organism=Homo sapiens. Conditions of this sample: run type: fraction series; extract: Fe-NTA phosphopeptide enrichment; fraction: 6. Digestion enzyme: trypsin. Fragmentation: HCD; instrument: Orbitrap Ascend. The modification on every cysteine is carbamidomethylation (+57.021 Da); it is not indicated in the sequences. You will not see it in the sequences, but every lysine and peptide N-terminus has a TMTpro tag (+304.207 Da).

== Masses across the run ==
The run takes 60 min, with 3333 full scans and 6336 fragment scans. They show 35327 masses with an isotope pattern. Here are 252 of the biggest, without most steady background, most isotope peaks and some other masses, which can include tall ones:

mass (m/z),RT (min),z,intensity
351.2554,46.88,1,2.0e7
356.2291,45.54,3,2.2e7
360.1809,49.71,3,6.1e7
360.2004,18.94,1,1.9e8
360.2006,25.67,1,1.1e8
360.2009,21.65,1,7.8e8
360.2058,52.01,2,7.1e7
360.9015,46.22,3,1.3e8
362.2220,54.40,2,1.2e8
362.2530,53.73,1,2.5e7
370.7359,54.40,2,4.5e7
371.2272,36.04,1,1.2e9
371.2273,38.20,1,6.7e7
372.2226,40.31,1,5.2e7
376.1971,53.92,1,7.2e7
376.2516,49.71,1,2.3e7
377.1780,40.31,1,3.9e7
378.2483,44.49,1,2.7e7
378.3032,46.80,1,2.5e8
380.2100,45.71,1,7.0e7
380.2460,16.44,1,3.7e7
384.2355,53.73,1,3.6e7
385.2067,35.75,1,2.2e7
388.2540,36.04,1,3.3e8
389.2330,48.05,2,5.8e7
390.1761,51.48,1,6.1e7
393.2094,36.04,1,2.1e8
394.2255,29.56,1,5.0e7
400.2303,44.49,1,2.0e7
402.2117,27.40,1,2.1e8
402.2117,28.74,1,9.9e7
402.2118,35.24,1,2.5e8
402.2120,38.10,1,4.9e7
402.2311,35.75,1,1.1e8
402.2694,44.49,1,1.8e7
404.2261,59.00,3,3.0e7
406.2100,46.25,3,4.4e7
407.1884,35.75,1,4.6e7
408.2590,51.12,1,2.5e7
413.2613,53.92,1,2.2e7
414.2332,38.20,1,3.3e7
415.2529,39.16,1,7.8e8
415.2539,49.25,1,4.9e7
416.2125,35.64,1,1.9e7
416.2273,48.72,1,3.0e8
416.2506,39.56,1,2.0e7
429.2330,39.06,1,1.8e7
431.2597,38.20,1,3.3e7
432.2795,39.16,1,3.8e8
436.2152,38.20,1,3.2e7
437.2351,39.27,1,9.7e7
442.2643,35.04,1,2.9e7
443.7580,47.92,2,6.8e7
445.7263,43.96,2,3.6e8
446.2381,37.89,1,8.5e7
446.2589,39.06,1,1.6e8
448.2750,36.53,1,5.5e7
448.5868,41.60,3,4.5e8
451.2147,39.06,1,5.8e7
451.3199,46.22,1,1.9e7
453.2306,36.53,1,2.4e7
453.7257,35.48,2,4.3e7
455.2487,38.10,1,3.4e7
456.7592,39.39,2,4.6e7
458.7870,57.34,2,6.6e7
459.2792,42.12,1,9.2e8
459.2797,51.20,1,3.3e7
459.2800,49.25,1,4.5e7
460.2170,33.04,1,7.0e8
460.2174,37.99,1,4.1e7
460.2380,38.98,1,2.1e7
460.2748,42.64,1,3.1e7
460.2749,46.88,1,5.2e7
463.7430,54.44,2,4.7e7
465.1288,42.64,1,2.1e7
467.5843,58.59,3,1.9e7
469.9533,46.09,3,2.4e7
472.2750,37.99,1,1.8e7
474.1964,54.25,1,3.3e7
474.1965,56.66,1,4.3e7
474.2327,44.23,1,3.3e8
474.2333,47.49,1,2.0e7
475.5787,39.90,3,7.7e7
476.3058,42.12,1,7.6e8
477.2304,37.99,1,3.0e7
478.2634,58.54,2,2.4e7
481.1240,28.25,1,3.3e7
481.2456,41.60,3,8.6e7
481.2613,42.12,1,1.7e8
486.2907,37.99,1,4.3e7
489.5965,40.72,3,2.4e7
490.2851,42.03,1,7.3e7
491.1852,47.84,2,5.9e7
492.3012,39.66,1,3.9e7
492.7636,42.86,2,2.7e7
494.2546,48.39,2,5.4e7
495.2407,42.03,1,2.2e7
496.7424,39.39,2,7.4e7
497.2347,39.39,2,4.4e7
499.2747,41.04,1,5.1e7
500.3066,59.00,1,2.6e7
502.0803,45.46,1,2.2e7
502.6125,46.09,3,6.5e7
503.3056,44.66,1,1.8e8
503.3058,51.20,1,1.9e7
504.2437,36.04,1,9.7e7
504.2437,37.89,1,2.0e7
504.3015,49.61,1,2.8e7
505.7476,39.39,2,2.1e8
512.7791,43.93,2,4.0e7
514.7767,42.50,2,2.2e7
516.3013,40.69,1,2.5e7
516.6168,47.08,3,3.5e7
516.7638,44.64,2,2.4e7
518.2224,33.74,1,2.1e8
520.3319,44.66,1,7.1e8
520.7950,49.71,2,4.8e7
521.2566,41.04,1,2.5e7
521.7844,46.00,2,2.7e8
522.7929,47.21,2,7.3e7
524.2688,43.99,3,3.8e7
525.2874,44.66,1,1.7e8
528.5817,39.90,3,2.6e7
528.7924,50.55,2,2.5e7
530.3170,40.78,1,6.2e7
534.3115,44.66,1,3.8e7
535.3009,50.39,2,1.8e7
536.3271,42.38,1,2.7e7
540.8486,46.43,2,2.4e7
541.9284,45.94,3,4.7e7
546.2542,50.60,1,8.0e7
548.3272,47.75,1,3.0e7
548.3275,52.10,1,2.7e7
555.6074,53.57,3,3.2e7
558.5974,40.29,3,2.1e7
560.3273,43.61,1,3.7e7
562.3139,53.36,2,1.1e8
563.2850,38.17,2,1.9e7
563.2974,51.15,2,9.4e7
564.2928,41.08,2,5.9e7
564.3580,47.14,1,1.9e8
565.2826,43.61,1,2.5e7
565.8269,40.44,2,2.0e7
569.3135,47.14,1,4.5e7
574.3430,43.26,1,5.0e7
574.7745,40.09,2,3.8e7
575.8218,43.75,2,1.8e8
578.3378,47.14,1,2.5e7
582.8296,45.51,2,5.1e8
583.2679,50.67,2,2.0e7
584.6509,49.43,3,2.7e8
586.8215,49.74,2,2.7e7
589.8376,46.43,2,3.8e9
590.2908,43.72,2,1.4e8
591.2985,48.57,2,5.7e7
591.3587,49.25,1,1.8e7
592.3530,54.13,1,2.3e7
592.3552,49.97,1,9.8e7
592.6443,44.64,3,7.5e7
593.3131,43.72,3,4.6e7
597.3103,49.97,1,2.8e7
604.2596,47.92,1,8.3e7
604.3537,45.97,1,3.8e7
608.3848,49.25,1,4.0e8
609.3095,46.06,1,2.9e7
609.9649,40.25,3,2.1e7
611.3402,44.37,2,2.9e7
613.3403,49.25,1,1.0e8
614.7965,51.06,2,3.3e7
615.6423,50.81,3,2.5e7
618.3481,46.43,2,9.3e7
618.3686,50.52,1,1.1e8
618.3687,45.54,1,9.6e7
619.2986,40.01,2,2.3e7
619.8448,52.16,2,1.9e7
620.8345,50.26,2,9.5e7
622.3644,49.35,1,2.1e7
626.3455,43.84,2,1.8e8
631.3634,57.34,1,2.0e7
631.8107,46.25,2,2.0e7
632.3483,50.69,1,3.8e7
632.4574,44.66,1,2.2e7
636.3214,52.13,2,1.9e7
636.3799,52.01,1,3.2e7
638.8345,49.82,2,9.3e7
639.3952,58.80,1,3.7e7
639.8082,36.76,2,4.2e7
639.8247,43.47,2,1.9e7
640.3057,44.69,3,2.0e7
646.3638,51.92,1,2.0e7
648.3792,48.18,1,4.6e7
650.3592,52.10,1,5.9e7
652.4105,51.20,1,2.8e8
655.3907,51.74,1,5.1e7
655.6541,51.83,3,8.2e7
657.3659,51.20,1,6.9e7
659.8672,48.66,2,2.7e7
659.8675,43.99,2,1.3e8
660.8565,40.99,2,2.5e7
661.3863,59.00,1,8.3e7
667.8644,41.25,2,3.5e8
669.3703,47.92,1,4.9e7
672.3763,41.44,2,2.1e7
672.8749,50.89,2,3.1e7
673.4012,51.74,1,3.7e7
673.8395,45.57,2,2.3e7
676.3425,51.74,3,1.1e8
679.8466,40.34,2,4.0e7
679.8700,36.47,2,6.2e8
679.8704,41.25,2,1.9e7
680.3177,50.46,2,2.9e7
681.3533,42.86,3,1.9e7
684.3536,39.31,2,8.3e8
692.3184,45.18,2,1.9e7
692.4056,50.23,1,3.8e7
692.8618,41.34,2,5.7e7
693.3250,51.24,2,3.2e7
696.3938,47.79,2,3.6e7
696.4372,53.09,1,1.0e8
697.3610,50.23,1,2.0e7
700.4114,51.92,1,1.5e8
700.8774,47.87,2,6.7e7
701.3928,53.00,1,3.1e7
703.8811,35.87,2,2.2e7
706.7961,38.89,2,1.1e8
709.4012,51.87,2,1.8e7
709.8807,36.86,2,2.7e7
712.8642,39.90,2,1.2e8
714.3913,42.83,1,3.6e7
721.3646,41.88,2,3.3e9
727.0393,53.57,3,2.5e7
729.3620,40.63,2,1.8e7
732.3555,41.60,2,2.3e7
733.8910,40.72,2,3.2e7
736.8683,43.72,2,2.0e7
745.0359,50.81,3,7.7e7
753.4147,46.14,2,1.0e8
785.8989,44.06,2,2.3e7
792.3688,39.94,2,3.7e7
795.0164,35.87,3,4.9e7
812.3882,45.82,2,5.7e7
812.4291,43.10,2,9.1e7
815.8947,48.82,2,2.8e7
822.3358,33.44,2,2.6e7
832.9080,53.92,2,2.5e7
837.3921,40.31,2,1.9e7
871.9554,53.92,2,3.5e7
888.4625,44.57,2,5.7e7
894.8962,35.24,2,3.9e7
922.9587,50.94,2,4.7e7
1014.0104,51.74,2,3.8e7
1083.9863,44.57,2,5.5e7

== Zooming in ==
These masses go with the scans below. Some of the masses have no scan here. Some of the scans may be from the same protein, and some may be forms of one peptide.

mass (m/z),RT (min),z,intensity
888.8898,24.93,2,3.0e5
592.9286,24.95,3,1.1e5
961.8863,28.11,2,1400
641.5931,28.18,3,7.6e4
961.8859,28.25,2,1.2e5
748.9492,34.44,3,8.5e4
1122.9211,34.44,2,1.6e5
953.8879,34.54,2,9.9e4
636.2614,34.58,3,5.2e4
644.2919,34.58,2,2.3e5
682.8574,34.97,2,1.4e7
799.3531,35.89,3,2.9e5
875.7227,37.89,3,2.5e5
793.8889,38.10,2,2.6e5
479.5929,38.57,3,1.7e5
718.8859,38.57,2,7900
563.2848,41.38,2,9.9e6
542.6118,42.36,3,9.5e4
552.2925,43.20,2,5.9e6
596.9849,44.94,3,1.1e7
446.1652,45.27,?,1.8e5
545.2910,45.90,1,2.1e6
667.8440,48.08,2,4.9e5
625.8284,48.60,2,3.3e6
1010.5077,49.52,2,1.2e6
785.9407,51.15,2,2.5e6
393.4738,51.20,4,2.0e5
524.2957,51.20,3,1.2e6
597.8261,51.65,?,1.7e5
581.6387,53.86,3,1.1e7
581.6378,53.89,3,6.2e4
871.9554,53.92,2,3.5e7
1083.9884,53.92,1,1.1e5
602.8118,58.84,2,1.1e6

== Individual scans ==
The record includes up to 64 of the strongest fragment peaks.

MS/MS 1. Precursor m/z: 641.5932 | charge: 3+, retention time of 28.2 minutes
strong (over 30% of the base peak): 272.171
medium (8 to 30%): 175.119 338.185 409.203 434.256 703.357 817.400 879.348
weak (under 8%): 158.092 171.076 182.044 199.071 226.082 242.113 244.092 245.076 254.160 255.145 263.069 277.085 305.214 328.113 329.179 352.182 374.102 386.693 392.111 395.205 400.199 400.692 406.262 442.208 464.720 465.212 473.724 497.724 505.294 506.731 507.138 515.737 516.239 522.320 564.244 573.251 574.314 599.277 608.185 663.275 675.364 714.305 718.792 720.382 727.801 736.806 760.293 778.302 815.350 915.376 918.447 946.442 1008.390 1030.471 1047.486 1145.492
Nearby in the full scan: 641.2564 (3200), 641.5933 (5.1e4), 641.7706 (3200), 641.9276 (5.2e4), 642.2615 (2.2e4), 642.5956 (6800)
Sequences that fit: {"EAS(ph)ENETDM(ox)EDPR": "confident"}
From: Nesprin-2 (SYNE2, Q8WXH0)
Marked peaks: y1+ (175.119), y2+ (272.171), y4+ (516.239), y5+ (663.275), y6+ (778.302), y7+ (879.348), y8+ (1008.390), b1+ (434.256), b2+ (505.294), b5+ (915.376), y1-NH3+ (158.092), y2-H2O+ (254.160), y2-NH3+ (255.145), y5-CH4SO+ (599.277), y6-CH4SO+ (714.305), y6-H2O+ (760.293), y7-CH4SO+ (815.350), b3-H3PO4+ (574.314), b4-H3PO4+ (703.357), b5-H3PO4+ (817.400), b6-H3PO4+ (946.442), b7-H3PO4+ (1047.486), a1+ (406.262), internal EN-H2O (226.082), internal EN (244.092), internal ED (245.076), internal DM(ox) (263.069), internal M(ox)E (277.085), internal DM(ox)E-H2O (374.102), internal DM(ox)E (392.111), internal DM(ox)ED (507.138), cleaved tag (305.214)

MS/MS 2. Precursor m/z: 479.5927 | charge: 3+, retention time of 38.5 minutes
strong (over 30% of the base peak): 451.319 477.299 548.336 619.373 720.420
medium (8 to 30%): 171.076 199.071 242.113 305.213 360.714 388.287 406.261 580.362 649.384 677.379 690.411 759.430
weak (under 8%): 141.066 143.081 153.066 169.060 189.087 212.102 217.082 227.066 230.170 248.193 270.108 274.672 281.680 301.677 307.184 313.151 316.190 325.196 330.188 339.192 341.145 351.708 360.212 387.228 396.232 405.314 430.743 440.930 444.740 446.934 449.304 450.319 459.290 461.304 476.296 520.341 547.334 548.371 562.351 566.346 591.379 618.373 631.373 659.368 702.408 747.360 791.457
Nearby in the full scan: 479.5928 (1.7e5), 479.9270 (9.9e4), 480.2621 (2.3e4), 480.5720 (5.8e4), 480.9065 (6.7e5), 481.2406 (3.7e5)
Sequences that fit: {"TAAAAS(ph)EK": "confident"}
From: Leydig cell tumor 10 kDa protein homolog (C19orf53, Q9UNZ5)
Marked peaks: y1+ (451.319), y2+ (580.362), y3+ (747.360), b1+ (406.261), b2+ (477.299), b3+ (548.336), b4+ (619.373), b5+ (690.411), y2-H2O+ (562.351), y2-H2O++ (281.680), y3-H3PO4+ (649.384), y3-H3PO4++ (325.196), y4-H3PO4+ (720.420), y4-H3PO4++ (360.714), y5-H3PO4+ (791.457), y5-H3PO4++ (396.232), b2-H2O+ (459.290), b6-H3PO4+ (759.430), a2+ (449.304), a3+ (520.341), a4+ (591.379), prec-H3PO4+++ (446.934), internal AA (143.081), cleaved tag (305.213)

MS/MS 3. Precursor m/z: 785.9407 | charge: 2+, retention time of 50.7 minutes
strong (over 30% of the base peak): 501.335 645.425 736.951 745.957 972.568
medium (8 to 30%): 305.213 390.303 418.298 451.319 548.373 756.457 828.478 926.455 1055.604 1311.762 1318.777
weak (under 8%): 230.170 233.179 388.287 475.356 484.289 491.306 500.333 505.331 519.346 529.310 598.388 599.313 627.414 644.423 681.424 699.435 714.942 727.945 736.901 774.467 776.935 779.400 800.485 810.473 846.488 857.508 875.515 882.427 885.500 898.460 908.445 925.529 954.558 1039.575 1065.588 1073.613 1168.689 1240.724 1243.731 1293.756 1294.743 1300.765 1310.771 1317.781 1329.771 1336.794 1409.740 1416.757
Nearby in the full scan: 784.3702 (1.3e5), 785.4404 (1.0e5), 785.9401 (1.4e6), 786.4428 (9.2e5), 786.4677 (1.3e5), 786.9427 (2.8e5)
Sequences that fit: {"IT(ph)PTEPPK": "confident"}
From: Intersectin-1 (ITSN1, Q15811)
Marked peaks: y1+ (451.319), y2+ (548.373), y3+ (645.425), y4+ (774.467), y5+ (875.515), y6+ (972.568), b1+ (418.298), b2+ (599.313), b5+ (926.455), y3-H2O+ (627.414), y4-H2O+ (756.457), y5-H2O+ (857.508), y6-H2O+ (954.558), y7-H3PO4+ (1055.604), b2-H3PO4+ (501.335), b3-H3PO4+ (598.388), b4-H3PO4+ (699.435), b4-H2O+ (779.400), b5-H3PO4+ (828.478), b5-H2O+ (908.445), b6-H3PO4+ (925.529), a1+ (390.303), a5+ (898.460), prec-H3PO4++ (736.951), prec-H2O++ (776.935), cleaved tag (305.213)

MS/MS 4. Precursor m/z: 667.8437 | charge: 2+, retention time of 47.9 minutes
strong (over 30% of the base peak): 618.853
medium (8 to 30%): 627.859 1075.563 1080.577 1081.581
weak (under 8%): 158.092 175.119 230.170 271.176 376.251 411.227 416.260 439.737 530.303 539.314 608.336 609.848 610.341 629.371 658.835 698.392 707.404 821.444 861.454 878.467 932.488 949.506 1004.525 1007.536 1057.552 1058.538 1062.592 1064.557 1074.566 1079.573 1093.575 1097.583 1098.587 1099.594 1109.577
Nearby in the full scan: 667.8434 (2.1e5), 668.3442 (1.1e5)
Sequences that fit: {"AYS(ph)VNGALR": "confident"}
From: Bromodomain and WD repeat-containing protein 3 (BRWD3, Q6RI45)
Marked peaks: y1+ (175.119), y4+ (416.260), y5+ (530.303), y6+ (629.371), b1+ (376.251), b2+ (539.314), y1-NH3+ (158.092), y2-NH3+ (271.176), y7-H3PO4+ (698.392), y8-H3PO4+ (861.454), b3-H3PO4+ (608.336), b4-H3PO4+ (707.404), b5-H3PO4+ (821.444), b6-H3PO4+ (878.467), b7-H3PO4+ (949.506), b8-H3PO4+ (1062.592), prec-H3PO4++ (618.853), prec-H2O++ (658.835)

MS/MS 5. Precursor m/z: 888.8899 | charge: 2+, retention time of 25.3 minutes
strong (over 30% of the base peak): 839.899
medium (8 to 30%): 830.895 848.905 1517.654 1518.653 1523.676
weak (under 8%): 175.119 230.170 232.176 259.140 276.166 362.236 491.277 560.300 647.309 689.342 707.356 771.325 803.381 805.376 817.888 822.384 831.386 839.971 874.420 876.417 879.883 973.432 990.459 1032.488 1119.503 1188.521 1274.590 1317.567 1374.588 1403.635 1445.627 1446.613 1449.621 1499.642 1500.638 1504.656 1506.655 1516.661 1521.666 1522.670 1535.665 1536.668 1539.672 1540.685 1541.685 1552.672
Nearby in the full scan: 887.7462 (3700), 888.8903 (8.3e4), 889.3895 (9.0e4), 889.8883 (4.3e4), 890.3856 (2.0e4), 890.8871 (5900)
Sequences that fit: {"GES(ph)ENAGTNQETR": "confident"}
From: Serine/arginine-rich splicing factor 4 (SRSF4, Q08170)
Marked peaks: y1+ (175.119), y2+ (276.166), y5+ (647.309), y7+ (805.376), y8+ (876.417), y9+ (990.459), y10+ (1119.503), b1+ (362.236), b2+ (491.277), y2-NH3+ (259.140), y9-NH3+ (973.432), y11-H3PO4+ (1188.521), y12-H3PO4+ (1317.567), b3-H3PO4+ (560.300), b4-H3PO4+ (689.342), b5-H3PO4+ (803.381), b6-H3PO4+ (874.420), b8-H3PO4+ (1032.488), b10-H3PO4+ (1274.590), b11-H3PO4+ (1403.635), prec-H3PO4++ (839.899), prec-H2O++ (879.883)

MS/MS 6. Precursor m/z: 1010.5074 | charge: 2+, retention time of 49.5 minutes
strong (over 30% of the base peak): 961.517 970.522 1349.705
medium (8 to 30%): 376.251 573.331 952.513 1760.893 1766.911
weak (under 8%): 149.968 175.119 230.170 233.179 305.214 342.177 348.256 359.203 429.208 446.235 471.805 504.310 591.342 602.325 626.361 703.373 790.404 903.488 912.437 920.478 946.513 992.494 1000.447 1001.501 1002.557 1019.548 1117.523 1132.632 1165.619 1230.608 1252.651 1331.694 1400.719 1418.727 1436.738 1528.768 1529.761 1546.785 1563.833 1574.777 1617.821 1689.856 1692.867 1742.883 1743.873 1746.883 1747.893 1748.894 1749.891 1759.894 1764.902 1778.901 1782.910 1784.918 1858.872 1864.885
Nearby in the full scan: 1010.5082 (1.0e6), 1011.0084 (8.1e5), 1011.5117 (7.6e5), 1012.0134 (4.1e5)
Sequences that fit: {"AQS(ph)PSYVISTGVSPSR": "confident"}
From: Plakophilin-4 (PKP4, Q99569)
Marked peaks: y1+ (175.119), y3+ (359.203), y4+ (446.235), y6+ (602.325), y7+ (703.373), y8+ (790.404), y9+ (903.488), y10+ (1002.557), y11+ (1165.619), y12+ (1252.651), y13+ (1349.705), b1+ (376.251), b2+ (504.310), b7+ (1117.523), b8+ (1230.608), b12+ (1574.777), y3-NH3+ (342.177), y4-NH3+ (429.208), y13-H2O+ (1331.694), y14-H3PO4+ (1418.727), y15-H3PO4+ (1546.785), b3-H3PO4+ (573.331), b6-H3PO4+ (920.478), b6-H2O+ (1000.447), b7-H3PO4+ (1019.548), b8-H3PO4+ (1132.632), b13-H3PO4+ (1563.833), a1+ (348.256), prec-H3PO4++ (961.517), prec-H2O++ (1001.501), cleaved tag (305.214)

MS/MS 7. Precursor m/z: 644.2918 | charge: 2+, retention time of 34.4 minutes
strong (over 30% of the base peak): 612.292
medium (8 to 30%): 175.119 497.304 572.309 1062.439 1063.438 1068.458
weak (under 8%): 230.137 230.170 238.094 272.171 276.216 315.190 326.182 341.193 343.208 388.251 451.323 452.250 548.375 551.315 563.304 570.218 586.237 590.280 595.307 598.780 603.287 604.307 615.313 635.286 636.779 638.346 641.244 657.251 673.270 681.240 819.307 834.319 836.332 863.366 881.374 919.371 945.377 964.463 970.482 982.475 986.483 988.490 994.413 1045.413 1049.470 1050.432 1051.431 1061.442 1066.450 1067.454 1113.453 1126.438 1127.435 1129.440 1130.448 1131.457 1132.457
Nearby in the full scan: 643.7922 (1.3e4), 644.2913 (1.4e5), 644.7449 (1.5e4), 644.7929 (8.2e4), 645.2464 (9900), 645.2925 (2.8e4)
Sequences that fit: {"M(ox)YSY(ph)PAR": "confident"}
From: Heterogeneous nuclear ribonucleoproteins C1/C2 (HNRNPC, P07910)
Marked peaks: y1+ (175.119), y3+ (343.208), y4+ (586.237), y5+ (673.270), y6+ (836.332), b1+ (452.250), b2+ (615.313), b4+ (945.377), b6+ (1113.453), y3-NH3+ (326.182), y6-NH3+ (819.307), b2-CH4SO+ (551.315), b3-CH4SO+ (638.346), b4-CH4SO+ (881.374), b6-CH4SO+ (1049.470), prec-H3PO4++ (595.307), prec-CH4SO++ (612.292), prec-H2O++ (635.286)

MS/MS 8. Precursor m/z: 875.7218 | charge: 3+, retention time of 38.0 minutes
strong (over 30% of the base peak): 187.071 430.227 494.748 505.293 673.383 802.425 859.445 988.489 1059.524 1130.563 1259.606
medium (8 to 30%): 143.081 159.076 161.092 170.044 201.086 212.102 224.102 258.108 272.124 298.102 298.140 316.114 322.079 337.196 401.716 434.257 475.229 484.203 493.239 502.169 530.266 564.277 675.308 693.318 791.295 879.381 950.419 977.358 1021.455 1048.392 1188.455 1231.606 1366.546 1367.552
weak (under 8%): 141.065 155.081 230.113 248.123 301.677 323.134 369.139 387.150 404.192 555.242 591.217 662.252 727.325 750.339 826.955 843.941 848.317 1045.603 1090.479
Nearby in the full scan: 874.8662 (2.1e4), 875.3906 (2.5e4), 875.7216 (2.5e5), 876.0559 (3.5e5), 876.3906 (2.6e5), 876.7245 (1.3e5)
Sequences that fit: {"EAPAEGEAAEPGS(ph)PTAAEGEAASAA": "probable", "EAPAEGEAAEPGSPT(ph)AAEGEAASAA": "unlikely"}
The doubt is over which residue is modified.
From: Myristoylated alanine-rich C-kinase substrate (MARCKS, P29966)
Marked peaks under the best match: y2+ (161.092), y3+ (248.123), y15+ (1366.546), b1+ (434.257), b2+ (505.293), b4+ (673.383), b5+ (802.425), b6+ (859.445), b7+ (988.489), b8+ (1059.524), b9+ (1130.563), b10+ (1259.606), y2-H2O+ (143.081), y3-H2O+ (230.113), a10+ (1231.606), internal AS-H2O (141.065), internal PG (155.081), internal AS (159.076), internal EG (187.071), internal AE (201.086), internal AEG (258.108), internal EAA (272.124), internal EGE-H2O (298.102), internal PAE (298.140), internal EGE (316.114), internal PGS(ph) (322.079), internal AEGE (387.150), internal PAEGE (484.203), internal PAEGEA (555.242), internal PGS(ph)PTA (591.217), y15+ isotope (1367.552)

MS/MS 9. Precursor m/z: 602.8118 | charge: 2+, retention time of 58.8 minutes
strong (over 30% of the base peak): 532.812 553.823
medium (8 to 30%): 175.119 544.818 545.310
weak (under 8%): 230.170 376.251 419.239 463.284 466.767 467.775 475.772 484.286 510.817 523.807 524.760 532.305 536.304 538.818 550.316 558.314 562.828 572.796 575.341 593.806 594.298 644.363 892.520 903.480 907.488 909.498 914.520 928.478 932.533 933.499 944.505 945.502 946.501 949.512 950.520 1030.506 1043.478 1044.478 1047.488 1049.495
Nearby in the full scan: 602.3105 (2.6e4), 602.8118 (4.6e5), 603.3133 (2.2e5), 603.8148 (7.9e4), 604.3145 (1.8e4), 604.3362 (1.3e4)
Sequences that fit: {"ASS(ph)PFRR": "probable", "ASS(ph)RPFR": "unlikely"}
The fragments do not clearly separate these candidates.
From: Nucleolar and coiled-body phosphoprotein 1 (NOLC1, Q14978)
Marked peaks under the best match: y1+ (175.119), y4+ (575.341), b1+ (376.251), b2+ (463.284), b6+ (1030.506), y4-NH3+ (558.314), y5-H3PO4+ (644.363), b3-H3PO4+ (532.305), b6-H3PO4+ (932.533), b6-H3PO4++ (466.767), prec-H3PO4++ (553.823), prec-H2O++ (593.806), prec-NH3++ (594.298)

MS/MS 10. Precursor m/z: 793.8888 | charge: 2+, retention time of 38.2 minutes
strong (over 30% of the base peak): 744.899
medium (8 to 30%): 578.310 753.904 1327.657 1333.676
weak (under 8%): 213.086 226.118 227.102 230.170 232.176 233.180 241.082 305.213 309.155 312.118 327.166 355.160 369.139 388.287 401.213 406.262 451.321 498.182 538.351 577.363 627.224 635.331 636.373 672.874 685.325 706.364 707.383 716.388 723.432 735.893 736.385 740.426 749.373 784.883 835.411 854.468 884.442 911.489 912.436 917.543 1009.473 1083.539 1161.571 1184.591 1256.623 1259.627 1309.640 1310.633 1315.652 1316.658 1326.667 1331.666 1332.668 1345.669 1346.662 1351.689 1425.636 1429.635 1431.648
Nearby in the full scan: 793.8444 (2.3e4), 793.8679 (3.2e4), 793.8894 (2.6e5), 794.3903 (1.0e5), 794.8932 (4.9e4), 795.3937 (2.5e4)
Sequences that fit: {"TGDGNYKS(ph)G": "confident"}
From: Stearoyl-CoA desaturase (SCD, O00767)
Marked peaks: y6+ (1009.473), b1+ (406.262), b3+ (578.310), b4+ (635.331), b5+ (749.373), b6+ (912.436), b7++ (672.874), y3-H3PO4+ (577.363), y4-H3PO4+ (740.426), y5-H3PO4+ (854.468), y6-H3PO4+ (911.489), y8-H3PO4+ (1083.539), b8-H3PO4++ (707.383), a6+ (884.442), prec-H3PO4++ (744.899), prec-H2O++ (784.883), cleaved tag (305.213)

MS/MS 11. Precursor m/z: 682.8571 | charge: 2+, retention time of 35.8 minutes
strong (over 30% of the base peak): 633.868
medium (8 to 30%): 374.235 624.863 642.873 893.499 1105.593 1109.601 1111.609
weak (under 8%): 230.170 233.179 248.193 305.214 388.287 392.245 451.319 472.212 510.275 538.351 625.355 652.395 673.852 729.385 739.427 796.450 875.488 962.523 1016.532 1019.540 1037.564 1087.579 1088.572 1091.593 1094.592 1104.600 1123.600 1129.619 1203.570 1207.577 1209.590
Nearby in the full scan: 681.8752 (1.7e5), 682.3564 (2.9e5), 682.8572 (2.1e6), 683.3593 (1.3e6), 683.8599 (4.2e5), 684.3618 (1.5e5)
Sequences that fit: {"S(ph)PGSNSK": "confident"}
From: General transcription factor II-I (GTF2I, P78347)
Marked peaks: y1+ (451.319), y2+ (538.351), y3+ (652.395), y4+ (739.427), y5+ (796.450), y6+ (893.499), b1+ (472.212), y6-H2O+ (875.488), b5-H3PO4+ (729.385), prec-H3PO4++ (633.868), prec-H2O++ (673.852), cleaved tag (305.214)

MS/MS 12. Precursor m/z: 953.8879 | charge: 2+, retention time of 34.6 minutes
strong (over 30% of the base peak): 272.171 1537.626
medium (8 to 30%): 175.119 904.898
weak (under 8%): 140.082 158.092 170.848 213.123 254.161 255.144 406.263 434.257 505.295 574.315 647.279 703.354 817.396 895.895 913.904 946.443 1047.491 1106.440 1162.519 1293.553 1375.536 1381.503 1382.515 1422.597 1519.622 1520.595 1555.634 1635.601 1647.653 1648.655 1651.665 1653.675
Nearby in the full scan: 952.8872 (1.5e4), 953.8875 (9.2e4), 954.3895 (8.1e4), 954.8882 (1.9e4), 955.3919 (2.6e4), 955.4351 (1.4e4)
Compared with scan 1, the neutral mass is about 16.00 Da lighter. Shared peaks include that scan's b1+, b2+, y1+ and y2+. Moved by the same mass: that scan's y5+ to 647.279.
Sequences that fit: {"EAS(ph)ENETDMEDPR": "confident"}
From: Nesprin-2 (SYNE2, Q8WXH0)
Marked peaks: y1+ (175.119), y2+ (272.171), y5+ (647.279), y9+ (1106.440), b1+ (434.257), b2+ (505.295), b11+ (1635.601), y1-NH3+ (158.092), y2-H2O+ (254.161), y2-NH3+ (255.144), y12-H3PO4+ (1375.536), b3-H3PO4+ (574.315), b4-H3PO4+ (703.354), b5-H3PO4+ (817.396), b6-H3PO4+ (946.443), b7-H3PO4+ (1047.491), b8-H3PO4+ (1162.519), b9-H3PO4+ (1293.553), b10-H3PO4+ (1422.597), b11-H3PO4+ (1537.626), a1+ (406.263), prec-H3PO4++ (904.898)

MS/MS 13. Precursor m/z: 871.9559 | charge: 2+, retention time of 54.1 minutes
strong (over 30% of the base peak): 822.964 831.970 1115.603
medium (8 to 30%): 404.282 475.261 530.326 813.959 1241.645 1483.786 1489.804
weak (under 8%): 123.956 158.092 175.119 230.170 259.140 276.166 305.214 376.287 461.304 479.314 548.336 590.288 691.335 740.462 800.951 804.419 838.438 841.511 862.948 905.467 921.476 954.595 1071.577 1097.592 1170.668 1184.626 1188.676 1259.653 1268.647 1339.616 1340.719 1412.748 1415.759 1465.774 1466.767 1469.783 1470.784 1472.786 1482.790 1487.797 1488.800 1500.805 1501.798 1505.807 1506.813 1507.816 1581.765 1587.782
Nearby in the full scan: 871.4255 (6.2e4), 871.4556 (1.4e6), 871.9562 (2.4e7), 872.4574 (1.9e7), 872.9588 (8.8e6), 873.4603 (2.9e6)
Sequences that fit: {"VGS(ph)PLTLTDAQTR": "confident"}
From: Plakophilin-4 (PKP4, Q99569)
Marked peaks: y1+ (175.119), y2+ (276.166), y4+ (475.261), y5+ (590.288), y6+ (691.335), y7+ (804.419), y8+ (905.467), y10+ (1115.603), y12+ (1339.616), b1+ (404.282), b2+ (461.304), b5+ (838.438), b9+ (1268.647), y1-NH3+ (158.092), y2-NH3+ (259.140), y10-H2O+ (1097.592), y11-H3PO4+ (1184.626), y12-H3PO4+ (1241.645), b3-H3PO4+ (530.326), b5-H3PO4+ (740.462), b6-H3PO4+ (841.511), b6-H2O+ (921.476), b7-H3PO4+ (954.595), b9-H3PO4+ (1170.668), a1+ (376.287), prec-H3PO4++ (822.964), prec-H2O++ (862.948), cleaved tag (305.214)

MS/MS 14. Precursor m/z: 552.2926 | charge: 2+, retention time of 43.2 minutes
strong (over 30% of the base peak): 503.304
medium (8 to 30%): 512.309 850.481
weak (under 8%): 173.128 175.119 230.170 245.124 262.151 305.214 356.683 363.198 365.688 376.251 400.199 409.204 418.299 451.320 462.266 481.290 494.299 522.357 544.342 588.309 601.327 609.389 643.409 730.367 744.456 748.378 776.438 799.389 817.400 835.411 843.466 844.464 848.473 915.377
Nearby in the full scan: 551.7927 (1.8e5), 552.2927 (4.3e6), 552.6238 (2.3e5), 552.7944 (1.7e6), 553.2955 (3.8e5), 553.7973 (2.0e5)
Sequences that fit: {"IGS(ph)VTSR": "confident"}
From: Plakophilin-4 (PKP4, Q99569)
Marked peaks: y1+ (175.119), y2+ (262.151), y3+ (363.198), y4+ (462.266), b1+ (418.299), y2-NH3+ (245.124), y6-H3PO4+ (588.309), b3-H3PO4+ (544.342), b4-H3PO4+ (643.409), b5-H3PO4+ (744.456), prec-H3PO4++ (503.304), cleaved tag (305.214)

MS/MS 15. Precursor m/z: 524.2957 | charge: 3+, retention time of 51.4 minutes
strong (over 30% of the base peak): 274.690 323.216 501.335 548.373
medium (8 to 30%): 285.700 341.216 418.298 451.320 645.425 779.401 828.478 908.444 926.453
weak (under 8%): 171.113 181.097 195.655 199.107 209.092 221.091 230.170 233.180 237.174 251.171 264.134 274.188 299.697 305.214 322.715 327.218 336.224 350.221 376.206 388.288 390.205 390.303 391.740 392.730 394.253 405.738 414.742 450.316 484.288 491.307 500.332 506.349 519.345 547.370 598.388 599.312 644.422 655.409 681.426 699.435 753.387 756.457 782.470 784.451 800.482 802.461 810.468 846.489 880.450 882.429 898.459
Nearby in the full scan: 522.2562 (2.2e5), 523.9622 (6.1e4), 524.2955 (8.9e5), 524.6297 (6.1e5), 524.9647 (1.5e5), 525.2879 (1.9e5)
Same neutral mass as scan 3, in a different charge state. Shared peaks include that scan's b1+, b2+, b5+, y1+, y2+ and y3+.
Sequences that fit: {"IT(ph)PTEPPK": "confident"}
From: Intersectin-1 (ITSN1, Q15811)
Marked peaks: y1+ (451.320), y2+ (548.373), y2++ (274.690), y3+ (645.425), y3++ (323.216), b1+ (418.298), b2+ (599.312), b5+ (926.453), y4-H2O+ (756.457), b2-H3PO4+ (501.335), b3-H3PO4+ (598.388), b4-H3PO4+ (699.435), b4-H2O+ (779.401), b5-H3PO4+ (828.478), b5-H2O+ (908.444), a1+ (390.303), a5+ (898.459), internal PT-CO (171.113), internal PT-H2O (181.097), internal PT (199.107), cleaved tag (305.214)

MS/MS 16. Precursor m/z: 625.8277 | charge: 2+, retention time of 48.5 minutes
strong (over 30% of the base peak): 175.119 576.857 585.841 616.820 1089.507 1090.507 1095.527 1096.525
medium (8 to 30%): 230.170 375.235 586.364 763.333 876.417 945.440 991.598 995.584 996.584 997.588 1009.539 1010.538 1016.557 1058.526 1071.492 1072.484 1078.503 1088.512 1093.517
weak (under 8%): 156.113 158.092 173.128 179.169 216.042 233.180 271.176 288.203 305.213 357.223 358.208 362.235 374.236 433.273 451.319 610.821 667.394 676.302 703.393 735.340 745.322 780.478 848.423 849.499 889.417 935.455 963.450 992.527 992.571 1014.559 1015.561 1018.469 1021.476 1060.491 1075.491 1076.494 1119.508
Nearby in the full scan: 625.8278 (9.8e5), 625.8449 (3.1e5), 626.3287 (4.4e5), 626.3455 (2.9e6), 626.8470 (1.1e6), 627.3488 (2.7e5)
Sequences that fit: {"GAY(ph)SLSIR": "confident"}
From: Tyrosine-protein kinase Fyn (FYN, P06241) (or a close relative)
Marked peaks: y1+ (175.119), y2+ (288.203), y3+ (375.235), y7+ (889.417), b1+ (362.235), b2+ (433.273), b3+ (676.302), b4+ (763.333), b5+ (876.417), b6+ (963.450), y1-NH3+ (158.092), y2-NH3+ (271.176), y3-H2O+ (357.223), y3-NH3+ (358.208), b4-H2O+ (745.322), b6-H2O+ (945.440), b7-H2O+ (1058.526), a4+ (735.340), a5+ (848.423), a6+ (935.455), prec-H2O++ (616.820), Imm-Y(ph) (216.042), cleaved tag (305.213)

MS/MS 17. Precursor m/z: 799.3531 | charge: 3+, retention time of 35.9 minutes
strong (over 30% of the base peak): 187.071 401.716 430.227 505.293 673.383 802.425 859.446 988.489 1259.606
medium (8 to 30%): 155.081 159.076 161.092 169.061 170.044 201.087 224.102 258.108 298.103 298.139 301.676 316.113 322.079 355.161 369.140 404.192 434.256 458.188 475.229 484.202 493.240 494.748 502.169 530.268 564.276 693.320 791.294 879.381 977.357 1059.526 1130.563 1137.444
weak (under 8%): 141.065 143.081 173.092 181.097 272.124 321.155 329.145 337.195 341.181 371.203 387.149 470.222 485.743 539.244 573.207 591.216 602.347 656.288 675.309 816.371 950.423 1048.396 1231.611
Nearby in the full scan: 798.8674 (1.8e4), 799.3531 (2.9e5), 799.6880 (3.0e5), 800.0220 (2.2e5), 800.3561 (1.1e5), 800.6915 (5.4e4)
Compared with scan 8, the neutral mass is about 229.11 Da lighter. Shared peaks include scan 8's b4+, b5+, b6+, b7+, b8+, b9+, b10+ and y2+. Shifted by that mass: scan 8's y15+ to 1137.444 (y12+ here).
Sequences that fit: {"EAPAEGEAAEPGS(ph)PTAAEGEAA": "confident"}
From: Myristoylated alanine-rich C-kinase substrate (MARCKS, P29966)
Marked peaks: y2+ (161.092), y9+ (816.371), y12+ (1137.444), b1+ (434.256), b2+ (505.293), b3+ (602.347), b4+ (673.383), b5+ (802.425), b6+ (859.446), b7+ (988.489), b8+ (1059.526), b9+ (1130.563), b10+ (1259.606), y2-H2O+ (143.081), y3-H2O+ (272.124), y4-H2O+ (329.145), y5-H2O+ (458.188), a10+ (1231.611), internal PG (155.081), internal EG-CO (159.076), internal EG-H2O (169.061), internal TA (173.092), internal EG (187.071), internal AE (201.087), internal AEG (258.108), internal EGE-H2O (298.103), internal PAE (298.139), internal EGE (316.113), internal PGS(ph) (322.079), internal PTAA (341.181), internal PAEG (355.161), internal AEGE (387.149), internal PTAAE (470.222), internal PAEGE (484.202), internal PGS(ph)PTA (591.216)

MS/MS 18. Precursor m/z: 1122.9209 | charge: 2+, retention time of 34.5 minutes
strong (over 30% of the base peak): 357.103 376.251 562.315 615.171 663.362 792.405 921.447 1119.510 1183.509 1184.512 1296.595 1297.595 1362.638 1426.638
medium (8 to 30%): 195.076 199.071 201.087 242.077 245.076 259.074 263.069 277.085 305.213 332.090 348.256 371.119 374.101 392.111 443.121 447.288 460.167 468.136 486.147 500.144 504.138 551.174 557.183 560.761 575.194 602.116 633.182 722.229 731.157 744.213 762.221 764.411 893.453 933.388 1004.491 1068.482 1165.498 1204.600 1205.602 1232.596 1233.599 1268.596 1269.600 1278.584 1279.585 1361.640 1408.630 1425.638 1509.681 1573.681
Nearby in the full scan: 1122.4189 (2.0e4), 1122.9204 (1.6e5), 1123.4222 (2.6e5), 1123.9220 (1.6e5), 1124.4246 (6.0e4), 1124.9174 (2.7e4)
Sequences that fit: {"AADTEEM(ox)DIEM(ox)DS(ph)GDEA": "confident"}
From: Methyl-CpG-binding domain protein 2 (MBD2, Q9UBB5)
Marked peaks: b1+ (376.251), b2+ (447.288), b3+ (562.315), b4+ (663.362), b5+ (792.405), b6+ (921.447), b7+ (1068.482), b8+ (1183.509), b9+ (1296.595), b10+ (1425.638), y2-H2O+ (201.087), y5-H3PO4+ (460.167), y6-H3PO4+ (575.194), y7-H3PO4+ (722.229), b8-CH4SO+ (1119.510), b8-H2O+ (1165.498), b9-CH4SO+ (1232.596), b9-H2O+ (1278.584), b10-CH4SO+ (1361.640), a1+ (348.256), a5+ (764.411), a6+ (893.453), a9+ (1268.596), internal EM(ox)D-H2O (374.101), internal EM(ox)D (392.111), cleaved tag (305.213), b8+ isotope (1184.512), b9-CH4SO+ isotope (1233.599), a9+ isotope (1269.600), b9-H2O+ isotope (1279.585)

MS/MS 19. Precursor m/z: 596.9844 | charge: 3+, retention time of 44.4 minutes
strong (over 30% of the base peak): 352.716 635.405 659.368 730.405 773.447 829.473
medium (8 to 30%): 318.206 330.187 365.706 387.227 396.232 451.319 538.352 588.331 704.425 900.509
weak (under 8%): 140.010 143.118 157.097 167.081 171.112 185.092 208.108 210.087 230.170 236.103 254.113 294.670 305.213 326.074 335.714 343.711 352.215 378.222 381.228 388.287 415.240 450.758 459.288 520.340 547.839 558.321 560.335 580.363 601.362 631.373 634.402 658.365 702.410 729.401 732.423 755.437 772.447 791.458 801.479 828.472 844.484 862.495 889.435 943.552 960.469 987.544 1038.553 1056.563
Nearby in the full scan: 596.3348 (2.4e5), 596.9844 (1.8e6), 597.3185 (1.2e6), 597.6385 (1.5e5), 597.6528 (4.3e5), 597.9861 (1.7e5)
Sequences that fit: {"PGEAAVASS(ph)PSK": "confident"}
From: Myristoylated alanine-rich C-kinase substrate (MARCKS, P29966)
Marked peaks: y1+ (451.319), y2+ (538.352), y3+ (635.405), y3++ (318.206), y5+ (889.435), y6+ (960.469), b2+ (459.288), b3+ (588.331), b4+ (659.368), b5+ (730.405), b6+ (829.473), b7+ (900.509), b8+ (987.544), y2-H2O+ (520.340), y4-H3PO4+ (704.425), y4-H3PO4++ (352.716), y5-H3PO4+ (791.458), y5-H3PO4++ (396.232), y6-H3PO4+ (862.495), b9-H3PO4+ (1056.563), a3+ (560.335), a4+ (631.373), a5+ (702.410), a6+ (801.479), internal AV-CO (143.118), internal PS-CO (157.097), internal PS-H2O (167.081), internal AV (171.112), internal PS (185.092), internal ASS(ph) (326.074), cleaved tag (305.213)

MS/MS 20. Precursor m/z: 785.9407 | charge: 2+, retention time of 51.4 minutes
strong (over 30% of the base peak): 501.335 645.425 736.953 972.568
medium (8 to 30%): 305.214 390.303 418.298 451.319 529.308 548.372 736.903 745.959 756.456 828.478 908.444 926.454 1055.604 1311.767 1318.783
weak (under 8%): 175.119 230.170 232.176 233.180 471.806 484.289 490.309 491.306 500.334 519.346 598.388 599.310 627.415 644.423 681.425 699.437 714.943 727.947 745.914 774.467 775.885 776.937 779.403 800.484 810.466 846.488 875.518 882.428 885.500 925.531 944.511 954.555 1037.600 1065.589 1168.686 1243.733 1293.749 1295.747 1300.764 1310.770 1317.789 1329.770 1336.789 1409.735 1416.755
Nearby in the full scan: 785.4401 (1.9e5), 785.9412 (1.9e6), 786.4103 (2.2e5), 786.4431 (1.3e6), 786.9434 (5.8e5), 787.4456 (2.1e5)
Same precursor as scan 3. Shared peaks include that scan's b2+, b5+, y1+, y2+, y3+, y4+, y5+ and y6+.
Sequences that fit: {"IT(ph)PTEPPK": "confident"}
From: Intersectin-1 (ITSN1, Q15811)
Marked peaks: y1+ (451.319), y2+ (548.372), y3+ (645.425), y4+ (774.467), y5+ (875.518), y6+ (972.568), b1+ (418.298), b2+ (599.310), b5+ (926.454), y3-H2O+ (627.415), y4-H2O+ (756.456), y6-H2O+ (954.555), y7-H3PO4+ (1055.604), b2-H3PO4+ (501.335), b3-H3PO4+ (598.388), b4-H3PO4+ (699.437), b4-H2O+ (779.403), b5-H3PO4+ (828.478), b5-H2O+ (908.444), b6-H3PO4+ (925.531), a1+ (390.303), prec-H3PO4++ (736.953), prec-H2O++ (776.937), cleaved tag (305.214)

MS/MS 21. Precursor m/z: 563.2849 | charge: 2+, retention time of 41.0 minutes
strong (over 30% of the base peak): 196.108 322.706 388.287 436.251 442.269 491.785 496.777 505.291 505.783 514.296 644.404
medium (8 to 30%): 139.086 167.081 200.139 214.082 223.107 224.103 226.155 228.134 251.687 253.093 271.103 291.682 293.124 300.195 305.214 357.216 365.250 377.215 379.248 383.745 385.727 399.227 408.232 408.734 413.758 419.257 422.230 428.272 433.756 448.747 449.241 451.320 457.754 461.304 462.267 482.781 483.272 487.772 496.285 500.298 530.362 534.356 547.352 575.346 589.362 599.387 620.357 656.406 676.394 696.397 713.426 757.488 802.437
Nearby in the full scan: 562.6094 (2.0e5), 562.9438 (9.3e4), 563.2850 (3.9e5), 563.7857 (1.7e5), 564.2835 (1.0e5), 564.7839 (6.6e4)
Sequences that fit: no peptide assigned

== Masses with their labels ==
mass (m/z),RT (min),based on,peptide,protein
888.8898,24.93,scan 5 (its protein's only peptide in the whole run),GES(ph)ENAGTNQETR,SRSF4 (rests on one peptide)
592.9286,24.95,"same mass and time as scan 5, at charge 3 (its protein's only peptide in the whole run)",GES(ph)ENAGTNQETR,SRSF4 (rests on one peptide)
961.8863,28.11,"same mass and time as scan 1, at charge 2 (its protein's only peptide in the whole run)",EAS(ph)ENETDM(ox)EDPR,SYNE2 (rests on one peptide)
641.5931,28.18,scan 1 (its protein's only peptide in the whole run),EAS(ph)ENETDM(ox)EDPR,SYNE2 (rests on one peptide)
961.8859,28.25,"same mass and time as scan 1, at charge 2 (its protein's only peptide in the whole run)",EAS(ph)ENETDM(ox)EDPR,SYNE2 (rests on one peptide)
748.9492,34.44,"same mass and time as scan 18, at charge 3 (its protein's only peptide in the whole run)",AADTEEM(ox)DIEM(ox)DS(ph)GDEA,MBD2 (rests on one peptide)
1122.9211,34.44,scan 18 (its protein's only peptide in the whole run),AADTEEM(ox)DIEM(ox)DS(ph)GDEA,MBD2 (rests on one peptide)
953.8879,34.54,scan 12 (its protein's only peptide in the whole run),EAS(ph)ENETDMEDPR,SYNE2 (rests on one peptide)
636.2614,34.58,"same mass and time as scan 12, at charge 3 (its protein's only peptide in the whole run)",EAS(ph)ENETDMEDPR,SYNE2 (rests on one peptide)
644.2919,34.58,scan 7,M(ox)YSY(ph)PAR,HNRNPC
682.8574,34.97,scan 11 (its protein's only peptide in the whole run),S(ph)PGSNSK,GTF2I (rests on one peptide)
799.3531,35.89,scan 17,EAPAEGEAAEPGS(ph)PTAAEGEAA,MARCKS
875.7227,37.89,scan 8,EAPAEGEAAEPGS(ph)PTAAEGEAASAA (site uncertain),MARCKS
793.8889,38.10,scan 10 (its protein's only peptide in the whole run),TGDGNYKS(ph)G,SCD (rests on one peptide)
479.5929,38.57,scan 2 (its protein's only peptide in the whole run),TAAAAS(ph)EK,C19orf53 (rests on one peptide)
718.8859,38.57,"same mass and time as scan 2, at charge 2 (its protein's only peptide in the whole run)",TAAAAS(ph)EK,C19orf53 (rests on one peptide)
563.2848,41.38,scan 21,no label,-
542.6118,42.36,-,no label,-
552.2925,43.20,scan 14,IGS(ph)VTSR,PKP4
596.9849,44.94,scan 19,PGEAAVASS(ph)PSK,MARCKS
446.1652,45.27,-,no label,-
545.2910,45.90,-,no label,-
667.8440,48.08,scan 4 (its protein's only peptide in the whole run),AYS(ph)VNGALR,BRWD3 (rests on one peptide)
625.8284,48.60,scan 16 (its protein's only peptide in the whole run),GAY(ph)SLSIR,FYN (or a close relative) (rests on one peptide)
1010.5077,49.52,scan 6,AQS(ph)PSYVISTGVSPSR,PKP4
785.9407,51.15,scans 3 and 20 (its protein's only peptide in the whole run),IT(ph)PTEPPK,ITSN1 (rests on one peptide)
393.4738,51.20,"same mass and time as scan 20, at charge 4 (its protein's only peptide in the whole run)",IT(ph)PTEPPK,ITSN1 (rests on one peptide)
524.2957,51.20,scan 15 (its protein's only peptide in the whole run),IT(ph)PTEPPK,ITSN1 (rests on one peptide)
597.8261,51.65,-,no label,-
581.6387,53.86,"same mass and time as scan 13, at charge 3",VGS(ph)PLTLTDAQTR,PKP4
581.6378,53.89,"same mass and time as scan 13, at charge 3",VGS(ph)PLTLTDAQTR,PKP4
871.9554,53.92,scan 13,VGS(ph)PLTLTDAQTR,PKP4
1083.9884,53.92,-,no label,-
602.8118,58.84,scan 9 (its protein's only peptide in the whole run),ASS(ph)PFRR,NOLC1 (rests on one peptide)

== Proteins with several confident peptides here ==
- Scans 6, 13 and 14: 3 peptides of Plakophilin-4 (PKP4, Q99569). These scans cover residues 219-234, 288-294 and 312-324 of its 1192 residues.
- Scans 8, 17 and 19: 3 peptides of Myristoylated alanine-rich C-kinase substrate (MARCKS, P29966). These scans cover residues 19-30 and 106-130 of its 332 residues.